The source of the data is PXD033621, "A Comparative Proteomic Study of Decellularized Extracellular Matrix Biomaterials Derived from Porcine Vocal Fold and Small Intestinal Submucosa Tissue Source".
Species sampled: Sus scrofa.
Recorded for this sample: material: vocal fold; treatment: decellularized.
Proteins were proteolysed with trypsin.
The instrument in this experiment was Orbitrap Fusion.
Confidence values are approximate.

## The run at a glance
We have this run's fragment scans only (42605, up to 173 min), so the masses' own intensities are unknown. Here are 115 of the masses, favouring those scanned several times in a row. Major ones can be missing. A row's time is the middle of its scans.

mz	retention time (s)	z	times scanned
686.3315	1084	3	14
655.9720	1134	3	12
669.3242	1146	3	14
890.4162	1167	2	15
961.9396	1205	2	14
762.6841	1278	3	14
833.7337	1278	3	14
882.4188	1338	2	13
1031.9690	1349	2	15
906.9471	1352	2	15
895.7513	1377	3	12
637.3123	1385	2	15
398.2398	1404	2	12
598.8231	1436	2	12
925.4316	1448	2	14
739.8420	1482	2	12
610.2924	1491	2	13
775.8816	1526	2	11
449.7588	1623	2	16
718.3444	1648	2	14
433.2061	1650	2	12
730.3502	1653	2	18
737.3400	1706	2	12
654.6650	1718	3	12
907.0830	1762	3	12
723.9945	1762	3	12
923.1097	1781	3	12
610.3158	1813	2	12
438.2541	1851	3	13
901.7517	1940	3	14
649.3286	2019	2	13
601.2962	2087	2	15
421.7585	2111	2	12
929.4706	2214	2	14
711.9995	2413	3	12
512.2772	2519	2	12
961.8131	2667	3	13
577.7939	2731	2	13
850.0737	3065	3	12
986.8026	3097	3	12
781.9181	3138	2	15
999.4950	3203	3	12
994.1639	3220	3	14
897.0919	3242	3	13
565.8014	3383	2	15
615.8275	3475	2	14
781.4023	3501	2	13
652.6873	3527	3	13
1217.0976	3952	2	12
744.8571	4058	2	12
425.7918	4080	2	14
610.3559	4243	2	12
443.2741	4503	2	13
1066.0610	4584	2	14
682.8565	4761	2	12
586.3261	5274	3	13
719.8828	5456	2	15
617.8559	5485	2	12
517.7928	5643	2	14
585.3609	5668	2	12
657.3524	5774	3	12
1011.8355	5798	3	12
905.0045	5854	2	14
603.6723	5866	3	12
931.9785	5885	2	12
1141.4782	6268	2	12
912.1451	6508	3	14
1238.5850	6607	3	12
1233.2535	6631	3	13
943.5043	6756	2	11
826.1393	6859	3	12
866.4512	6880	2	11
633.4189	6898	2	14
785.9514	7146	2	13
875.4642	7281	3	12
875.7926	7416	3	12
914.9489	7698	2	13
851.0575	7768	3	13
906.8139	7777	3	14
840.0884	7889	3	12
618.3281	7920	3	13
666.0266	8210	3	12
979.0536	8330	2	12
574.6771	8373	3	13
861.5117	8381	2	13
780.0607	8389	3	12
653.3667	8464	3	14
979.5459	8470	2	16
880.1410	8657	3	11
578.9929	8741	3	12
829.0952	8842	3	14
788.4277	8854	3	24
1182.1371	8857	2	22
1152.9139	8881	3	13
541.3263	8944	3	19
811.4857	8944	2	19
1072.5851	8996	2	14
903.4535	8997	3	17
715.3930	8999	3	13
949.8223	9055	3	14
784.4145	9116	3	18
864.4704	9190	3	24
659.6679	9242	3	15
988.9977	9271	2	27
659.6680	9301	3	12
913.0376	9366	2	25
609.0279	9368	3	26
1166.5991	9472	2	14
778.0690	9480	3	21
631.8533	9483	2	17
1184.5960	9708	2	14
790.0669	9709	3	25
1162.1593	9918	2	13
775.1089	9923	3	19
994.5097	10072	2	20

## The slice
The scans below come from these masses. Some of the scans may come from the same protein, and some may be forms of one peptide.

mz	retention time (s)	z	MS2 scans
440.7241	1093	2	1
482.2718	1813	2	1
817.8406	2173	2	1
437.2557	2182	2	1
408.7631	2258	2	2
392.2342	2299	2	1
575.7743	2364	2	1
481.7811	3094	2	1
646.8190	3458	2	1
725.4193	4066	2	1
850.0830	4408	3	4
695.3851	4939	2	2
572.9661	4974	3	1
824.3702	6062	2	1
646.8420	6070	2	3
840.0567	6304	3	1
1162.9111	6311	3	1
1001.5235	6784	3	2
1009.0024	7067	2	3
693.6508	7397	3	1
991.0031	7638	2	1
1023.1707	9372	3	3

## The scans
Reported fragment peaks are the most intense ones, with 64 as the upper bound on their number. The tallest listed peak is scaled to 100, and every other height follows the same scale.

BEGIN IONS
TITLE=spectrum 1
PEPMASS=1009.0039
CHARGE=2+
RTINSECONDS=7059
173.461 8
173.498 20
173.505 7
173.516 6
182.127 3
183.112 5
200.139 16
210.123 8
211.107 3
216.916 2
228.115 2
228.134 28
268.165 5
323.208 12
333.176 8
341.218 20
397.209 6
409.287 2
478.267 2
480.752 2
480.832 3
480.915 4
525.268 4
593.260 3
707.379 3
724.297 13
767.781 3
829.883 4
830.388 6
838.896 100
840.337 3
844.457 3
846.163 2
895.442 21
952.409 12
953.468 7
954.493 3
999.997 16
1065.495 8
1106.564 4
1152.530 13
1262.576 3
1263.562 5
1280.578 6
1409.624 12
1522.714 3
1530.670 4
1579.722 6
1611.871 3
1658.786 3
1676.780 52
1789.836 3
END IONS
Sequence: QVIPGLEQSLLDMC[Carboxymethyl]VGEK
P(correct): 99%
Not ruled out: none
Source protein: peptidylprolyl isomerase (A0A4X1WDW0)
Peaks accounted for: y3 at 333.18 | y5 at 593.26 | y6 at 724.30 | y8 at 952.41 | y9 at 1065.50 | y10 at 1152.53 | y11 at 1280.58 | y12 at 1409.62 | y13 at 1522.71 | y14 at 1579.72 | y15 at 1676.78 | y15++ at 838.90 | y16++ at 895.44 | b2 at 228.13 | b3 at 341.22 | y11-H2O at 1262.58 | y11-NH3 at 1263.56 | y15-H2O at 1658.79 | y15-H2O++ at 829.88 | y15-NH3++ at 830.39 | b2-H2O at 210.12 | b2-NH3 at 211.11 | b3-H2O at 323.21 | b5-NH3 at 478.27 | a2 at 200.14 | p-H2O++ at 1000.00 | IPG internal at 268.17 | PGLE internal at 397.21 | PGLEQ internal at 525.27

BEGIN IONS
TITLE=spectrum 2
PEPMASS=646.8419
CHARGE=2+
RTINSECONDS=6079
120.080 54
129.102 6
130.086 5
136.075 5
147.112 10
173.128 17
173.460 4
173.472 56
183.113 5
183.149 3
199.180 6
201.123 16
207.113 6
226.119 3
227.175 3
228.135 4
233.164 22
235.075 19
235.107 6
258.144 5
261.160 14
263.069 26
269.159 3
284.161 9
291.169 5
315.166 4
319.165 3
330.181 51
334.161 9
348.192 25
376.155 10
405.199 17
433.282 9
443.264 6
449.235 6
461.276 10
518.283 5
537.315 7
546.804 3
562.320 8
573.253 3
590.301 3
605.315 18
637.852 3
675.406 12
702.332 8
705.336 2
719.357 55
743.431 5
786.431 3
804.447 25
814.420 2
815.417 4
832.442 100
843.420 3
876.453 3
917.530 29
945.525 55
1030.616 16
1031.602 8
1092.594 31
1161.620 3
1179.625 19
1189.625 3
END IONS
Sequence: TC[Carboxymethyl]ILEILNSTK
P(correct): 99%
Not ruled out: none
Source protein: Titin (A0A480SN35)
Peaks accounted for: y1 at 147.11 | y4 at 449.24 | y5 at 562.32 | y6 at 675.41 | y7 at 804.45 | y8 at 917.53 | y9 at 1030.62 | b2 at 263.07 | b3 at 376.16 | y1-H2O at 129.10 | y1-NH3 at 130.09 | y7-H2O at 786.43 | a2 at 235.08

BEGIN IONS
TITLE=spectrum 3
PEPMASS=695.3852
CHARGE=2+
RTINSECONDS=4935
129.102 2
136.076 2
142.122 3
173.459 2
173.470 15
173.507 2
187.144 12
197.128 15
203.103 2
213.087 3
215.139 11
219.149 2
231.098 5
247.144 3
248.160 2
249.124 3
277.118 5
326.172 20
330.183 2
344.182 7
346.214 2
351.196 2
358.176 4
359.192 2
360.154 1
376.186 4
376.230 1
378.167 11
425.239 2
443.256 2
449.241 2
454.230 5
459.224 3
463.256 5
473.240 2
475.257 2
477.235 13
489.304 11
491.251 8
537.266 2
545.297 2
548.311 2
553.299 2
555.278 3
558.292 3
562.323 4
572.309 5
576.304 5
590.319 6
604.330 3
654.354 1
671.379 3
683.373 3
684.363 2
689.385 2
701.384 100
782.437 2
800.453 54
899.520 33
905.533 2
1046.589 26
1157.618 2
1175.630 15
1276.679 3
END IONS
Sequence: ITEFVVPDLQTK
P(correct): 99%
Not ruled out: none
Source protein: Titin (A0A480SN35)
Peaks accounted for: y2 at 248.16 | y4 at 489.30 | y5 at 604.33 | y6 at 701.38 | y6++ at 351.20 | y7 at 800.45 | y8 at 899.52 | y9 at 1046.59 | y10 at 1175.63 | y11 at 1276.68 | b2 at 215.14 | b3 at 344.18 | b4 at 491.25 | b5 at 590.32 | b6 at 689.39 | y1-H2O at 129.10 | y3-NH3 at 359.19 | y6-H2O at 683.37 | y6-NH3 at 684.36 | y7-H2O at 782.44 | y10-H2O at 1157.62 | b2-H2O at 197.13 | b3-H2O at 326.17 | b4-H2O at 473.24 | b5-H2O at 572.31 | b6-H2O at 671.38 | a2 at 187.14 | a4 at 463.26 | a5 at 562.32 | TE-CO internal at 203.10 | PD internal at 213.09 | FV-CO internal at 219.15 | TE internal at 231.10 | FV internal at 247.14 | EF-CO internal at 249.12 | EF internal at 277.12 | FVV internal at 346.21 | EFV-H2O internal at 358.18 | TEF-H2O internal at 360.15 | EFV internal at 376.19 | TEF internal at 378.17 | VPDL internal at 425.24 | PDLQ internal at 454.23 | EFVV internal at 475.26 | TEFV internal at 477.24 | PDLQT internal at 555.28

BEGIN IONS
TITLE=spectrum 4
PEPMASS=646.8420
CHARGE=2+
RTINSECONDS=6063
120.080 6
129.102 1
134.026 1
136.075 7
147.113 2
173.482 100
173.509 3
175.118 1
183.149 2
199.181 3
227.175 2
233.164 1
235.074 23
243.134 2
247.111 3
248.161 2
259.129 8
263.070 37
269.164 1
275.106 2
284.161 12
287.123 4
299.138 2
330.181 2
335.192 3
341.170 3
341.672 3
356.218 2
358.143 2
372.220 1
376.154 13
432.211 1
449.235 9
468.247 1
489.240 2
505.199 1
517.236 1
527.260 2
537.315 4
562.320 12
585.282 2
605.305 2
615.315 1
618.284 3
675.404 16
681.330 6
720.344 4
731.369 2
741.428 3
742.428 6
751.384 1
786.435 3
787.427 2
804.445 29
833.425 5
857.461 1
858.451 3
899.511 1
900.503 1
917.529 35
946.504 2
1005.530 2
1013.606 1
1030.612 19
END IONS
Same precursor as scan 2 and at about the same time. Shared peaks include scan 2's b3, y1, y4, y5, y6, y7, y8 and y9.
Sequence: TC[Carboxymethyl]ILEILNSTK
P(correct): 99%
Not ruled out: none
Source protein: Titin (A0A480SN35)
Peaks accounted for: y1 at 147.11 | y2 at 248.16 | y3 at 335.19 | y4 at 449.24 | y5 at 562.32 | y6 at 675.40 | y7 at 804.45 | y8 at 917.53 | y9 at 1030.61 | b2 at 263.07 | b3 at 376.15 | b4 at 489.24 | b5 at 618.28 | b6 at 731.37 | y1-H2O at 129.10 | y4-NH3 at 432.21 | y7-H2O at 786.44 | y7-NH3 at 787.43 | y8-H2O at 899.51 | y8-NH3 at 900.50 | b3-H2O at 358.14 | a2 at 235.07 | IL-CO internal at 199.18 | IL internal at 227.18 | LE internal at 243.13 | C[Carboxymethyl]I-CO internal at 247.11 | C[Carboxymethyl]I internal at 275.11 | ILE internal at 356.22 | C[Carboxymethyl]ILE internal at 517.24

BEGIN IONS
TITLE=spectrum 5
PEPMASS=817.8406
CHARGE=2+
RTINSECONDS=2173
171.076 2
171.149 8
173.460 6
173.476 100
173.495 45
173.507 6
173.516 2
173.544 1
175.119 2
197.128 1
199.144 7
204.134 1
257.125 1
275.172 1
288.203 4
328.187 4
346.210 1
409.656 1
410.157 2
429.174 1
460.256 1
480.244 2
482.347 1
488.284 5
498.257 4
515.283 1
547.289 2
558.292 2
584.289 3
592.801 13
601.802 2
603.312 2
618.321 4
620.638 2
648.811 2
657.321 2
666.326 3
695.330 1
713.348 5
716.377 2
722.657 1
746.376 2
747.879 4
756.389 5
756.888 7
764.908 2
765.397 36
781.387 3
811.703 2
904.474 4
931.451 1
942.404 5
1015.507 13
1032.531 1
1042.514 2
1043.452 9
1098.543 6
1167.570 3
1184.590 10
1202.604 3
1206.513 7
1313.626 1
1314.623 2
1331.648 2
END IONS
Sequence: GDAGQYTC[Carboxymethyl]YASNAAGK
P(correct): 90%
Not ruled out: none
Source protein: Titin (A0A480SN35)
Peaks accounted for: y2 at 204.13 | y3 at 275.17 | y4 at 346.21 | y5 at 460.26 | y6 at 547.29 | y7 at 618.32 | y8 at 781.39 | y9 at 942.40 | y10 at 1043.45 | y11 at 1206.51 | b5 at 429.17

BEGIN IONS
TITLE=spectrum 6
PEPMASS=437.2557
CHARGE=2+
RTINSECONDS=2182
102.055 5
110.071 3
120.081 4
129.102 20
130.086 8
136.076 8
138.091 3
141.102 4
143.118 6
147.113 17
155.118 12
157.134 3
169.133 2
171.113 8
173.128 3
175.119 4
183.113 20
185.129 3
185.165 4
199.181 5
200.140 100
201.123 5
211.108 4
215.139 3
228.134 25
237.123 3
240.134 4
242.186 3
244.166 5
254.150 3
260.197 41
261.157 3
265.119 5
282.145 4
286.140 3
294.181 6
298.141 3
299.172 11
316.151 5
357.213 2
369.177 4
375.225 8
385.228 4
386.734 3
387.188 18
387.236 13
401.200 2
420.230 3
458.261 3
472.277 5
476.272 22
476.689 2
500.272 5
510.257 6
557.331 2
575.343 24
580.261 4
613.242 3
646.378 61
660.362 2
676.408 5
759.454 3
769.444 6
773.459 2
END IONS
Sequence: NLAVTDIK
P(correct): 99%
Not ruled out: none
Source protein: Titin (A0A480SN35)
Peaks accounted for: y1 at 147.11 | y2 at 260.20 | y3 at 375.23 | y4 at 476.27 | y5 at 575.34 | y6 at 646.38 | b2 at 228.13 | b3 at 299.17 | y1-H2O at 129.10 | y1-NH3 at 130.09 | y2-H2O at 242.19 | y3-H2O at 357.21 | y4-H2O at 458.26 | y5-H2O at 557.33 | b2-NH3 at 211.11 | b3-NH3 at 282.15 | a2 at 200.14 | AV-CO internal at 143.12 | LA-CO internal at 157.13 | AV internal at 171.11 | VT-CO internal at 173.13 | VT-H2O internal at 183.11 | LA internal at 185.13 | VT internal at 201.12 | VTD-H2O internal at 298.14 | VTD internal at 316.15 | AVTD internal at 387.19

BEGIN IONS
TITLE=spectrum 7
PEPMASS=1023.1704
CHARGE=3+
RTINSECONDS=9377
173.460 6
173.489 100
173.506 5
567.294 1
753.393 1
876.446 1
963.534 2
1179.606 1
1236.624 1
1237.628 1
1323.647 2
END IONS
Sequence: DVQETVGLPVVFEC[Carboxymethyl]AVSGSEPISVSWFK
P(correct): 60%
Not ruled out: none
Source protein: Titin (A0A480SN35), if the peptide is right
Peaks accounted for: y4 at 567.29 | y6 at 753.39 | y8 at 963.53 | y10 at 1179.61 | y11 at 1236.62 | y12 at 1323.65 | y11 isotope at 1237.63

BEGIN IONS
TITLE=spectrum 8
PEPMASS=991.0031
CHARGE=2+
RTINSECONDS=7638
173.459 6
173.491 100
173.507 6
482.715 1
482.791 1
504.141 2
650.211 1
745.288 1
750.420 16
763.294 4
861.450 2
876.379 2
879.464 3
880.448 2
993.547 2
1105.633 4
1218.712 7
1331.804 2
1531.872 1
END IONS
Sequence: DSC[Carboxymethyl]SAQILILEPPYFVK
P(correct): 90%
Not ruled out: none
Source protein: Titin (A0A480SN35)
Peaks accounted for: y6 at 750.42 | y7 at 879.46 | y9 at 1105.63 | y10 at 1218.71 | y11 at 1331.80 | b6 at 650.21 | b7 at 763.29 | b8 at 876.38 | y7-H2O at 861.45 | b5-H2O at 504.14 | b7-H2O at 745.29

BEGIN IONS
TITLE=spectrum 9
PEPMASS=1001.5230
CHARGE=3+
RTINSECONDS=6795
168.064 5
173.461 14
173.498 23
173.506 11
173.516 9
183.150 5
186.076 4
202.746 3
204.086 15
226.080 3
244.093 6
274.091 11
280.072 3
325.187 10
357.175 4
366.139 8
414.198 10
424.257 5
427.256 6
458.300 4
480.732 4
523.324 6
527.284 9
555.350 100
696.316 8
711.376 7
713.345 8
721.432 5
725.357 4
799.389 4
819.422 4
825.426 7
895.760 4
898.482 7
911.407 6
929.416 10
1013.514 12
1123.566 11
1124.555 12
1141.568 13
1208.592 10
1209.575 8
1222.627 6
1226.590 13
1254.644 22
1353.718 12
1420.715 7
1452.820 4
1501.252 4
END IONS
Sequence: AVNEIGESEPSLPLNVVIQDDEVPPTIK
P(correct): 90%
Not ruled out: none
Source protein: Titin (A0A480SN35)
Peaks accounted for: y4 at 458.30 | y5 at 555.35 | y8 at 898.48 | y9 at 1013.51 | y10 at 1141.57 | y11 at 1254.64 | y12 at 1353.72 | y13 at 1452.82 | b4 at 414.20 | b5 at 527.28 | b7 at 713.35 | b9 at 929.42 | b12 at 1226.59 | y10-H2O at 1123.57 | y10-NH3 at 1124.56 | b7-NH3 at 696.32 | b9-H2O at 911.41 | b12-H2O at 1208.59 | b12-NH3 at 1209.58 | NE-H2O internal at 226.08 | NE internal at 244.09 | PLN internal at 325.19 | NEI internal at 357.18 | PLNV internal at 424.26 | PLNVV internal at 523.32

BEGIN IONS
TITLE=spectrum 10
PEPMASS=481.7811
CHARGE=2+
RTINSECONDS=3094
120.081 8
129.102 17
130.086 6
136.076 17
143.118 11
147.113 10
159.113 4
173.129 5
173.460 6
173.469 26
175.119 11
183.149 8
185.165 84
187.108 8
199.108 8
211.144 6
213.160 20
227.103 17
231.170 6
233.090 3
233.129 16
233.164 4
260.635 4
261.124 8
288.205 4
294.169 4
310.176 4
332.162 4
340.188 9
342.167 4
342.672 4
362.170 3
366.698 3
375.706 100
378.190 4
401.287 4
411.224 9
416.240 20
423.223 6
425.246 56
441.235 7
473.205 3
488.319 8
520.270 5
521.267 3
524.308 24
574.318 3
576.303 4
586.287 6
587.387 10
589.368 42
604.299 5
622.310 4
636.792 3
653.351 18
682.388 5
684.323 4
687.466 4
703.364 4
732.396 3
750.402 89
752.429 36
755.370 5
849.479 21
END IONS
Sequence: LVPELTYK
P(correct): 99%
Not ruled out: none
Source protein: Titin (A0A480SN35)
Peaks accounted for: y1 at 147.11 | y2 at 310.18 | y3 at 411.22 | y4 at 524.31 | y5 at 653.35 | y6 at 750.40 | y6++ at 375.71 | y7 at 849.48 | b2 at 213.16 | y1-H2O at 129.10 | y1-NH3 at 130.09 | y6-H2O at 732.40 | y6-H2O++ at 366.70 | a2 at 185.17 | PE-CO internal at 199.11 | PE internal at 227.10 | PEL internal at 340.19 | PELT internal at 441.24 | PELTY internal at 604.30 | Imm-Y at 136.08

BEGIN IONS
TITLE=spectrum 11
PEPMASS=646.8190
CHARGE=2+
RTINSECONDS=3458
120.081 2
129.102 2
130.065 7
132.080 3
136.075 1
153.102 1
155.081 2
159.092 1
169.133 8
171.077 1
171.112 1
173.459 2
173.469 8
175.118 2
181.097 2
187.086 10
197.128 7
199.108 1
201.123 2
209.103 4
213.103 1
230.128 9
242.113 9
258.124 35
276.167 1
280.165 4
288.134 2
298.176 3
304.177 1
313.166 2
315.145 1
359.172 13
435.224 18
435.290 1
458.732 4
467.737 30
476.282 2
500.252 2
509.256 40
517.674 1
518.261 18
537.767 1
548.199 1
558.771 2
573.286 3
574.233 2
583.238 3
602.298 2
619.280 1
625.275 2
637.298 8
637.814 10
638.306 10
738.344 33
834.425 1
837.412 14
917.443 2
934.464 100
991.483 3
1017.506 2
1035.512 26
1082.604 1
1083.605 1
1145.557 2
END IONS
Sequence: AWTPVTC[Carboxymethyl]TVTR
P(correct): 99%
Not ruled out: none
Source protein: Titin (A0A480SN35)
Peaks accounted for: y1 at 175.12 | y2 at 276.17 | y4 at 476.28 | y5 at 637.30 | y6 at 738.34 | y7 at 837.41 | y8 at 934.46 | y8++ at 467.74 | y9 at 1035.51 | y9++ at 518.26 | b2 at 258.12 | b3 at 359.17 | y5-H2O at 619.28 | y8-NH3 at 917.44 | y8-H2O++ at 458.73 | y9-H2O at 1017.51 | y9-H2O++ at 509.26 | y10-H2O++ at 602.30 | a2 at 230.13 | p-H2O++ at 637.81 | p-NH3++ at 638.31 | PV-CO internal at 169.13 | TP-CO internal at 171.11 | TP-H2O internal at 181.10 | PV internal at 197.13 | TP internal at 199.11 | VT internal at 201.12 | TPV-H2O internal at 280.17 | WT internal at 288.13 | TPV internal at 298.18 | Imm-W at 159.09

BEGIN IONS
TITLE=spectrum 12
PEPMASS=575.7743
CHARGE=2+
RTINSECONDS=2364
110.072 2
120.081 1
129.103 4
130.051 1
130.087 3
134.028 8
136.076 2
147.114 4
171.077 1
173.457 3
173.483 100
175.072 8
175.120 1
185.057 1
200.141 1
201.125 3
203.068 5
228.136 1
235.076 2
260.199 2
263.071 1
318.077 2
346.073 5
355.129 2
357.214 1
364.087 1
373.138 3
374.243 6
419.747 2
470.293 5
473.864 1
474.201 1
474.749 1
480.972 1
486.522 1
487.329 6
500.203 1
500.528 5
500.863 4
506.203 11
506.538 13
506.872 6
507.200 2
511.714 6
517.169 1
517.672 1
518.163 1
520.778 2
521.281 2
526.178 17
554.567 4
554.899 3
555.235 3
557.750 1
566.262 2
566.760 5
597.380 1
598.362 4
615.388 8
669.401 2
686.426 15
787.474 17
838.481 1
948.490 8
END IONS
Sequence: DSC[Carboxymethyl]TAQLNIK
P(correct): 99%
Not ruled out: none
Source protein: Titin (A0A480SN35)
Peaks accounted for: y1 at 147.11 | y2 at 260.20 | y3 at 374.24 | y4 at 487.33 | y5 at 615.39 | y6 at 686.43 | y7 at 787.47 | y8 at 948.49 | y8++ at 474.75 | b2 at 203.07 | b3 at 364.09 | y1-H2O at 129.10 | y1-NH3 at 130.09 | y3-NH3 at 357.21 | y5-NH3 at 598.36 | y6-NH3 at 669.40 | b2-H2O at 185.06 | b3-H2O at 346.07 | b5-H2O at 518.16 | a2 at 175.07

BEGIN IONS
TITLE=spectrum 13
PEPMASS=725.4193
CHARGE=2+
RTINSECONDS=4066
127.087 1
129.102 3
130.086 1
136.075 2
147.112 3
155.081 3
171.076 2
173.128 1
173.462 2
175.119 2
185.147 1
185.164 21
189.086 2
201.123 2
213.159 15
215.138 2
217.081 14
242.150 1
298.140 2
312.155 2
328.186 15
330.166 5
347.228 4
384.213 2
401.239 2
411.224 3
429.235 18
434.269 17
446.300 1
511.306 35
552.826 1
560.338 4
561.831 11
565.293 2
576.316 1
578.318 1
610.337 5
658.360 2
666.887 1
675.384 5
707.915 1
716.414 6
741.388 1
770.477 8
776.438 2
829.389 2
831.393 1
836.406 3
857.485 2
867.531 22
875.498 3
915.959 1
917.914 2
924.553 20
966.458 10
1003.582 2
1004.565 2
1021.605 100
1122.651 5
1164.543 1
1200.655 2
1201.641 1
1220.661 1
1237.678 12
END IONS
Sequence: VLDTPGPPINVTVK
P(correct): 99%
Not ruled out: none
Source protein: Titin (A0A480SN35)
Peaks accounted for: y1 at 147.11 | y3 at 347.23 | y4 at 446.30 | y5 at 560.34 | y7 at 770.48 | y8 at 867.53 | y8++ at 434.27 | y9 at 924.55 | y10 at 1021.61 | y10++ at 511.31 | y11 at 1122.65 | y11++ at 561.83 | y12 at 1237.68 | b2 at 213.16 | b3 at 328.19 | b4 at 429.24 | y1-H2O at 129.10 | y1-NH3 at 130.09 | y11-H2O++ at 552.83 | y12-NH3 at 1220.66 | y12-H2O++ at 610.34 | b4-H2O at 411.22 | b6-H2O at 565.29 | a2 at 185.16 | a4 at 401.24 | p-H2O++ at 716.41 | PG-CO internal at 127.09 | PG internal at 155.08 | VT-CO internal at 173.13 | DT-CO internal at 189.09 | VT internal at 201.12 | DT internal at 217.08 | LDT-H2O internal at 312.16 | LDT internal at 330.17 | PGPPIN internal at 576.32

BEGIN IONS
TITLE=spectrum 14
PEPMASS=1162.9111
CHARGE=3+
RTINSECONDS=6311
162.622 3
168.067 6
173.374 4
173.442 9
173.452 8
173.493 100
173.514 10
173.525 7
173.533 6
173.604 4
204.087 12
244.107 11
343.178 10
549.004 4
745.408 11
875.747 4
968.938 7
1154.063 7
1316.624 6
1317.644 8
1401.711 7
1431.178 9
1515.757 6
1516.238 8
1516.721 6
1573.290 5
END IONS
Sequence: GWVLGLNNYYSFASQQQKPEDTTIPSTELAK isolated at M+1
P(correct): 20%
Not ruled out: GWVLGLNN[Deamidated]YYSFASQQQKPEDTTIPSTELAK (10%); GWVLGLN[Deamidated]NYYSFASQQQKPEDTTIPSTELAK (10%); GWVLGLNNYYSFASQQQ[Deamidated]KPEDTTIPSTELAK (5%)
The 1 Da shift has two readings: isotope or deamidation.
Source protein: 26S proteasome non-ATPase regulatory subunit 8 (PSMD8, A0A287B5Q7), if the peptide is right
Peaks accounted for (first sequence): y7 at 745.41 | y13 at 1401.71 | y23++ at 1316.62 | y27++ at 1515.76 | b2 at 244.11 | b3 at 343.18

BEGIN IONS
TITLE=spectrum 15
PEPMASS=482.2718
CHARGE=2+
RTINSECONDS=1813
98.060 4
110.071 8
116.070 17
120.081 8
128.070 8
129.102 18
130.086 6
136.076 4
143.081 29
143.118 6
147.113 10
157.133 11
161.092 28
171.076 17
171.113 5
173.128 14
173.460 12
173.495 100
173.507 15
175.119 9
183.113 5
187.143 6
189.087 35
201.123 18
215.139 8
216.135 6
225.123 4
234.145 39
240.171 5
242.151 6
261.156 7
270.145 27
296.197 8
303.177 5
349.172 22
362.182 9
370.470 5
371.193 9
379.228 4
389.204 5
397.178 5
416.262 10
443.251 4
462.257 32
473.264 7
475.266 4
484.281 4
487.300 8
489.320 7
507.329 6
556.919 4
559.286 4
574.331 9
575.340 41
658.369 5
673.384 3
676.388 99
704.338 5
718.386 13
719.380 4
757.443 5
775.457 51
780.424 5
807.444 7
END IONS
Sequence: STVTIIDSK
P(correct): 99%
Not ruled out: none
Source protein: Titin (A0A480SN35)
Peaks accounted for: y1 at 147.11 | y2 at 234.15 | y3 at 349.17 | y4 at 462.26 | y5 at 575.34 | y6 at 676.39 | y7 at 775.46 | b2 at 189.09 | b4 at 389.20 | y1-H2O at 129.10 | y1-NH3 at 130.09 | y2-H2O at 216.14 | y7-H2O at 757.44 | y7-H2O++ at 379.23 | b2-H2O at 171.08 | b3-H2O at 270.15 | b4-H2O at 371.19 | b5-H2O at 484.28 | a2 at 161.09 | p-H2O++ at 473.26 | TV-CO internal at 173.13 | TV-H2O internal at 183.11 | TI-CO internal at 187.14 | TV internal at 201.12 | TI internal at 215.14 | TIID internal at 443.25

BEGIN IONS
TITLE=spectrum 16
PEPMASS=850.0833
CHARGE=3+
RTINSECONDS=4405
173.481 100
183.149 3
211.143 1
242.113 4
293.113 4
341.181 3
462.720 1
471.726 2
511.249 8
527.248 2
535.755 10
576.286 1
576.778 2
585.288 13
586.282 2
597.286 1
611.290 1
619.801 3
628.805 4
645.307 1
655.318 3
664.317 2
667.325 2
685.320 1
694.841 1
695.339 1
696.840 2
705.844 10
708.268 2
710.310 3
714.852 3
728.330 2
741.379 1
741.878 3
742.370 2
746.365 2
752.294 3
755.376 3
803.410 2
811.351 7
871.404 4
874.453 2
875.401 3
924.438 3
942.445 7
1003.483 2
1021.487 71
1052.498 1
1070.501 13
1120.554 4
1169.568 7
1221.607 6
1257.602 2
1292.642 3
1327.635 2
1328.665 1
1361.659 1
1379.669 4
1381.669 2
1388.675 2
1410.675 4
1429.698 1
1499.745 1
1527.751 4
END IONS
Sequence: ETSRPNWAQVSATVPITSC[Carboxymethyl]SVEK
P(correct): 99%
Not ruled out: none
Source protein: Titin (A0A480SN35)
Peaks accounted for: y6 at 710.31 | y7 at 811.35 | y8 at 924.44 | y8++ at 462.72 | y9 at 1021.49 | y9++ at 511.25 | y10 at 1120.55 | y11 at 1221.61 | y12 at 1292.64 | y13 at 1379.67 | b6 at 685.32 | b7 at 871.40 | b8 at 942.45 | b8++ at 471.73 | b9 at 1070.50 | b9++ at 535.76 | b10 at 1169.57 | b10++ at 585.29 | b11++ at 628.81 | b12 at 1327.64 | b12++ at 664.32 | b13++ at 714.85 | b14 at 1527.75 | y9-H2O at 1003.48 | y13-H2O at 1361.66 | b6-H2O at 667.33 | b9-H2O at 1052.50 | b9-NH3++ at 527.25 | b10-H2O++ at 576.29 | b10-NH3++ at 576.78 | b11-H2O++ at 619.80 | b12-H2O++ at 655.32 | b13-H2O at 1410.68 | b13-H2O++ at 705.84 | b14-H2O++ at 755.38 | PI-CO internal at 183.15 | PI internal at 211.14

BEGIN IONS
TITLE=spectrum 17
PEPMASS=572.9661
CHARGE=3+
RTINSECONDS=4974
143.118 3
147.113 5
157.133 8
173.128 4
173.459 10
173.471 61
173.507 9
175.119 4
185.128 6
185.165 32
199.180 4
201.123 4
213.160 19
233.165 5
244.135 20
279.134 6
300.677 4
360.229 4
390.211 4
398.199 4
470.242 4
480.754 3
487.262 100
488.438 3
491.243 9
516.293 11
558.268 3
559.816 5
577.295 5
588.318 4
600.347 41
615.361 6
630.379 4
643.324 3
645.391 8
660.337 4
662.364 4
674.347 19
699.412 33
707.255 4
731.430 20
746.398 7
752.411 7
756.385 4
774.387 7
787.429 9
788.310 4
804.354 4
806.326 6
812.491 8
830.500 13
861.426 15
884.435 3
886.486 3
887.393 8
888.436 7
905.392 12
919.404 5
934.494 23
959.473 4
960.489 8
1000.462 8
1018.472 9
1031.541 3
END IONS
Sequence: LVVDDTC[Carboxymethyl]TLVIPQSR
P(correct): 99%
Not ruled out: none
Source protein: Titin (A0A480SN35)
Peaks accounted for: y1 at 175.12 | y3 at 390.21 | y4 at 487.26 | y4++ at 244.14 | y5 at 600.35 | y5++ at 300.68 | y6 at 699.41 | y7 at 812.49 | y10++ at 588.32 | b2 at 213.16 | b6 at 643.32 | b7 at 804.35 | b8 at 905.39 | b9 at 1018.47 | y4-NH3 at 470.24 | b8-H2O at 887.39 | b9-H2O at 1000.46 | a2 at 185.17
Probable co-eluting peptide: LVFLGLDNAGK, 2+, precursor 573.83. Ions: y1 at 147.11 | b3 at 360.23 | y7 at 674.35 | y8 at 787.43 | y9 at 934.49

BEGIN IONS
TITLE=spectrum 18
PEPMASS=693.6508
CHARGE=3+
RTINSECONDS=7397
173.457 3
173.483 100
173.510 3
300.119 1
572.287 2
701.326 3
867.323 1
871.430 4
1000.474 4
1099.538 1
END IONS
Sequence: STEYPC[Carboxymethyl]AGLVEGLEYSFR
P(correct): 90%
Not ruled out: none
Source protein: Titin (A0A480SN35)
Peaks accounted for: y4 at 572.29 | y5 at 701.33 | y7 at 871.43 | y8 at 1000.47 | y9 at 1099.54 | b8 at 867.32 | b3-H2O at 300.12

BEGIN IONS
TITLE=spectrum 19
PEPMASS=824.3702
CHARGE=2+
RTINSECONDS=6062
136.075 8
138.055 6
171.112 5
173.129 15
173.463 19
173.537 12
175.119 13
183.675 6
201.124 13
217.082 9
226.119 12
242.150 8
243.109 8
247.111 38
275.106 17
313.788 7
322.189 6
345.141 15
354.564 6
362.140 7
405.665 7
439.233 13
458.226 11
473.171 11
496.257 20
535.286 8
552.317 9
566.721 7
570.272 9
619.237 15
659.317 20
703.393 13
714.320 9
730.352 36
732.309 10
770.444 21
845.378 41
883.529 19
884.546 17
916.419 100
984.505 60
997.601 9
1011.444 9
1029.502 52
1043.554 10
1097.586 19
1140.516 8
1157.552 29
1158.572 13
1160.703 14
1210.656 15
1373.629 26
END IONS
Sequence: C[Carboxymethyl]LSEQIADAYSSFR
P(correct): 99%
Not ruled out: none
Source protein: Torsin-1A-interacting protein 1 (TOR1AIP1, A0A8D0S0I0)
Peaks accounted for: y1 at 175.12 | y2 at 322.19 | y4 at 496.26 | y5 at 659.32 | y6 at 730.35 | y7 at 845.38 | y8 at 916.42 | y9 at 1029.50 | y10 at 1157.55 | y12 at 1373.63 | b2 at 275.11 | b3 at 362.14 | b5 at 619.24 | y10-NH3 at 1140.52 | y10-H2O++ at 570.27 | b4-H2O at 473.17 | b6-H2O at 714.32 | a2 at 247.11 | LS-CO internal at 173.13 | LS internal at 201.12 | SE internal at 217.08 | QI internal at 242.15 | SEQ internal at 345.14 | LSEQ internal at 458.23 | Imm-Y at 136.08
Probable co-eluting peptide: PQNVILPGPAPWGFR, 2+, precursor 824.95. Ions: b2 at 226.12 | b4 at 439.23 | b5 at 552.32 | y9 at 984.51 | y10 at 1097.59

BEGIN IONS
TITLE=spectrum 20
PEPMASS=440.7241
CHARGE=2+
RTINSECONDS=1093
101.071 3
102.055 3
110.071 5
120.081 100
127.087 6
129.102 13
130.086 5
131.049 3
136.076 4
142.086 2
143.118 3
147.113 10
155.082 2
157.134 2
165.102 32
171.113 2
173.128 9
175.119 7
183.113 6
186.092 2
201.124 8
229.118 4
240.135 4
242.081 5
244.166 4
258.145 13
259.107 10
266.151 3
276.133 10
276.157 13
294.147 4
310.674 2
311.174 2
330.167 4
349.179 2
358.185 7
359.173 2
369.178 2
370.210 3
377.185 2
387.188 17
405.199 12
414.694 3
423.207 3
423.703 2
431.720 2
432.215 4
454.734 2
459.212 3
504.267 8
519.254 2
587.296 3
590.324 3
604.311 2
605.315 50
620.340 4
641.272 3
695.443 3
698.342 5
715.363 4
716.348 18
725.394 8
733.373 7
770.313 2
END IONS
Sequence: FQTVEEK
P(correct): 99%
Not ruled out: none
Source protein: Large ribosomal subunit protein uL3 (RPL3, Q29293)
Peaks accounted for: y1 at 147.11 | y2 at 276.16 | y3 at 405.20 | y4 at 504.27 | y5 at 605.32 | y6 at 733.37 | b2 at 276.13 | b3 at 377.19 | y1-H2O at 129.10 | y1-NH3 at 130.09 | y2-H2O at 258.15 | y3-H2O at 387.19 | y6-H2O at 715.36 | y6-NH3 at 716.35 | y6-H2O++ at 358.19 | b2-NH3 at 259.11 | b3-H2O at 359.17 | p-H2O++ at 431.72 | p-NH3++ at 432.22 | TV-CO internal at 173.13 | TV-H2O internal at 183.11 | TV internal at 201.12 | VE internal at 229.12 | TVE internal at 330.17 | TVEE internal at 459.21 | Imm-Q at 101.07 | Imm-E at 102.06 | Imm-F at 120.08

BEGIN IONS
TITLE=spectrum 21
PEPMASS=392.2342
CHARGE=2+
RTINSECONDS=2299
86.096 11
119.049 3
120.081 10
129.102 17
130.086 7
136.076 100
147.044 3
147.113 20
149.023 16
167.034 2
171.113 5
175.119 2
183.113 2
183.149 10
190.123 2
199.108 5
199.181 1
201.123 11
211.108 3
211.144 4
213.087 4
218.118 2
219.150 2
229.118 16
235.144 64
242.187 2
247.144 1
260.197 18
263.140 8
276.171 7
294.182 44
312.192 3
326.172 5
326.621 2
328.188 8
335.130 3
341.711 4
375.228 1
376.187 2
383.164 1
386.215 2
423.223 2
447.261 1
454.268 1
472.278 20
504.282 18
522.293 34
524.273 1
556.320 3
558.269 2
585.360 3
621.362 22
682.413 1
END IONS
Sequence: TPIPDLK
P(correct): 99%
Not ruled out: none
Source protein: Titin (A0A480SN35)
Peaks accounted for: y1 at 147.11 | y2 at 260.20 | y3 at 375.23 | y4 at 472.28 | y5 at 585.36 | y6 at 682.41 | y6++ at 341.71 | b2 at 199.11 | b3 at 312.19 | b5 at 524.27 | y1-H2O at 129.10 | y1-NH3 at 130.09 | y2-H2O at 242.19 | y4-H2O at 454.27 | b3-H2O at 294.18 | a2 at 171.11 | IPD internal at 326.17 | PIPD internal at 423.22 | Imm-L/I at 86.10

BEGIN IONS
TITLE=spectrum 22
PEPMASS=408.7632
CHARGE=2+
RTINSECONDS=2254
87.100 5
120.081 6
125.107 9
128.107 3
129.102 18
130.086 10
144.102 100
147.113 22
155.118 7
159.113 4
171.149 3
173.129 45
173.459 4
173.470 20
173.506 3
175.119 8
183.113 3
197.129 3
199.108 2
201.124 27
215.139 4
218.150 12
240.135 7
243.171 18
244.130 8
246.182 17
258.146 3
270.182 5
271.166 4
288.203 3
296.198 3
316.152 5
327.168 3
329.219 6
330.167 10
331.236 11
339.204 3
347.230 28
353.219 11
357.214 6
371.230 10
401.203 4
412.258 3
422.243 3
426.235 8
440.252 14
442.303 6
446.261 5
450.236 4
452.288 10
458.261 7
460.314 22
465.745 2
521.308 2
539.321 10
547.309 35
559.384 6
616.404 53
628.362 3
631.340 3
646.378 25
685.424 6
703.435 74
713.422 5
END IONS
Sequence: LSGVLTVK
P(correct): 99%
Not ruled out: none
Source protein: Titin (A0A480SN35)
Peaks accounted for: y1 at 147.11 | y2 at 246.18 | y3 at 347.23 | y4 at 460.31 | y5 at 559.38 | y6 at 616.40 | y7 at 703.44 | b2 at 201.12 | b3 at 258.15 | b4 at 357.21 | y1-H2O at 129.10 | y1-NH3 at 130.09 | y3-H2O at 329.22 | y4-H2O at 442.30 | y7-H2O at 685.42 | b2-H2O at 183.11 | b3-H2O at 240.14 | b4-H2O at 339.20 | b5-H2O at 452.29 | a2 at 173.13 | LT-H2O internal at 197.13 | LT internal at 215.14 | SGV internal at 244.13 | GVL internal at 270.18 | GVLT internal at 371.23

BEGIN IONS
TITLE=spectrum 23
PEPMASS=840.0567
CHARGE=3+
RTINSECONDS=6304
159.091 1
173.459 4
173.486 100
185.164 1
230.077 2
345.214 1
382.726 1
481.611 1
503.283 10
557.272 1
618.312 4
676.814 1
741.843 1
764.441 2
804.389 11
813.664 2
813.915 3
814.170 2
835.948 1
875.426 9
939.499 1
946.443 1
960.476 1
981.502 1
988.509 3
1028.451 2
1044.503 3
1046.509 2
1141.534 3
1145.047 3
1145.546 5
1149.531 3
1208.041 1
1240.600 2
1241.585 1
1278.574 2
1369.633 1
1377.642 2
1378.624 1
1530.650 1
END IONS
Sequence: NDGGSPVTHYIVEC[Carboxymethyl]LAWDPTGTK
P(correct): 99%
Not ruled out: none
Source protein: Titin (A0A480SN35)
Peaks accounted for: y5 at 503.28 | y6 at 618.31 | y7 at 804.39 | y8 at 875.43 | y9 at 988.51 | y10 at 1149.53 | y11 at 1278.57 | y12 at 1377.64 | y16++ at 946.44 | y18++ at 1044.50 | y21++ at 1145.05 | b2 at 230.08 | b10 at 1028.45 | b11 at 1141.53 | b12 at 1240.60 | b13 at 1369.63 | b14 at 1530.65 | b13-NH3++ at 676.81 | Imm-W at 159.09 | y21++ isotope at 1145.55

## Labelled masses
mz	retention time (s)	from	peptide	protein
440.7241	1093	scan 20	FQTVEEK	RPL3
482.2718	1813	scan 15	STVTIIDSK	Titin (A0A480SN35)
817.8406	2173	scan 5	GDAGQYTC[Carboxymethyl]YASNAAGK	Titin (A0A480SN35)
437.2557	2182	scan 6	NLAVTDIK	Titin (A0A480SN35)
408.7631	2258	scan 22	LSGVLTVK	Titin (A0A480SN35)
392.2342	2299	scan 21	TPIPDLK	Titin (A0A480SN35)
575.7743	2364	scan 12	DSC[Carboxymethyl]TAQLNIK	Titin (A0A480SN35)
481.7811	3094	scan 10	LVPELTYK	Titin (A0A480SN35)
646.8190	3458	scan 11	AWTPVTC[Carboxymethyl]TVTR	Titin (A0A480SN35)
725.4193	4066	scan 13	VLDTPGPPINVTVK	Titin (A0A480SN35)
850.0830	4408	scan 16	ETSRPNWAQVSATVPITSC[Carboxymethyl]SVEK	Titin (A0A480SN35)
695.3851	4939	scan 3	ITEFVVPDLQTK	Titin (A0A480SN35)
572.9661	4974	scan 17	LVVDDTC[Carboxymethyl]TLVIPQSR	Titin (A0A480SN35)
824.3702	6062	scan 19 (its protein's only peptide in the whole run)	C[Carboxymethyl]LSEQIADAYSSFR	TOR1AIP1 (rests on one peptide)
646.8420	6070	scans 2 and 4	TC[Carboxymethyl]ILEILNSTK	Titin (A0A480SN35)
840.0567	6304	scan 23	NDGGSPVTHYIVEC[Carboxymethyl]LAWDPTGTK	Titin (A0A480SN35)
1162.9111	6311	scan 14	GWVLGLNNYYSFASQQQKPEDTTIPSTELAK isolated at M+1 (only a guess)	PSMD8, if the peptide is right
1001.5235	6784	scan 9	AVNEIGESEPSLPLNVVIQDDEVPPTIK	Titin (A0A480SN35)
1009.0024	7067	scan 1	QVIPGLEQSLLDMC[Carboxymethyl]VGEK	peptidylprolyl isomerase (A0A4X1WDW0)
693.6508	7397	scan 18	STEYPC[Carboxymethyl]AGLVEGLEYSFR	Titin (A0A480SN35)
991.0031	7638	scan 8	DSC[Carboxymethyl]SAQILILEPPYFVK	Titin (A0A480SN35)
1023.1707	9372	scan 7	DVQETVGLPVVFEC[Carboxymethyl]AVSGSEPISVSWFK (uncertain)	Titin (A0A480SN35), if the peptide is right

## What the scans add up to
- Scans 2, 3, 4, 5, 6, 8, 9, 10, 11, 12, 13, 15, 16, 17, 18, 21, 22 and 23: 17 peptides of Titin (A0A480SN35). These scans cover residues 1507-1517, 2744-2759, 3416-3432, 3701-3710, 8120-8127, 8521-8529, 10146-10173, 10278-10285, 10812-10834, 10948-10962, 11437-11447, 12530-12536, 12982-12989, 13923-13940, 14204-14226, 14558-14571 and 15505-15516 of its 28113 residues. Scan 7 may belong here too.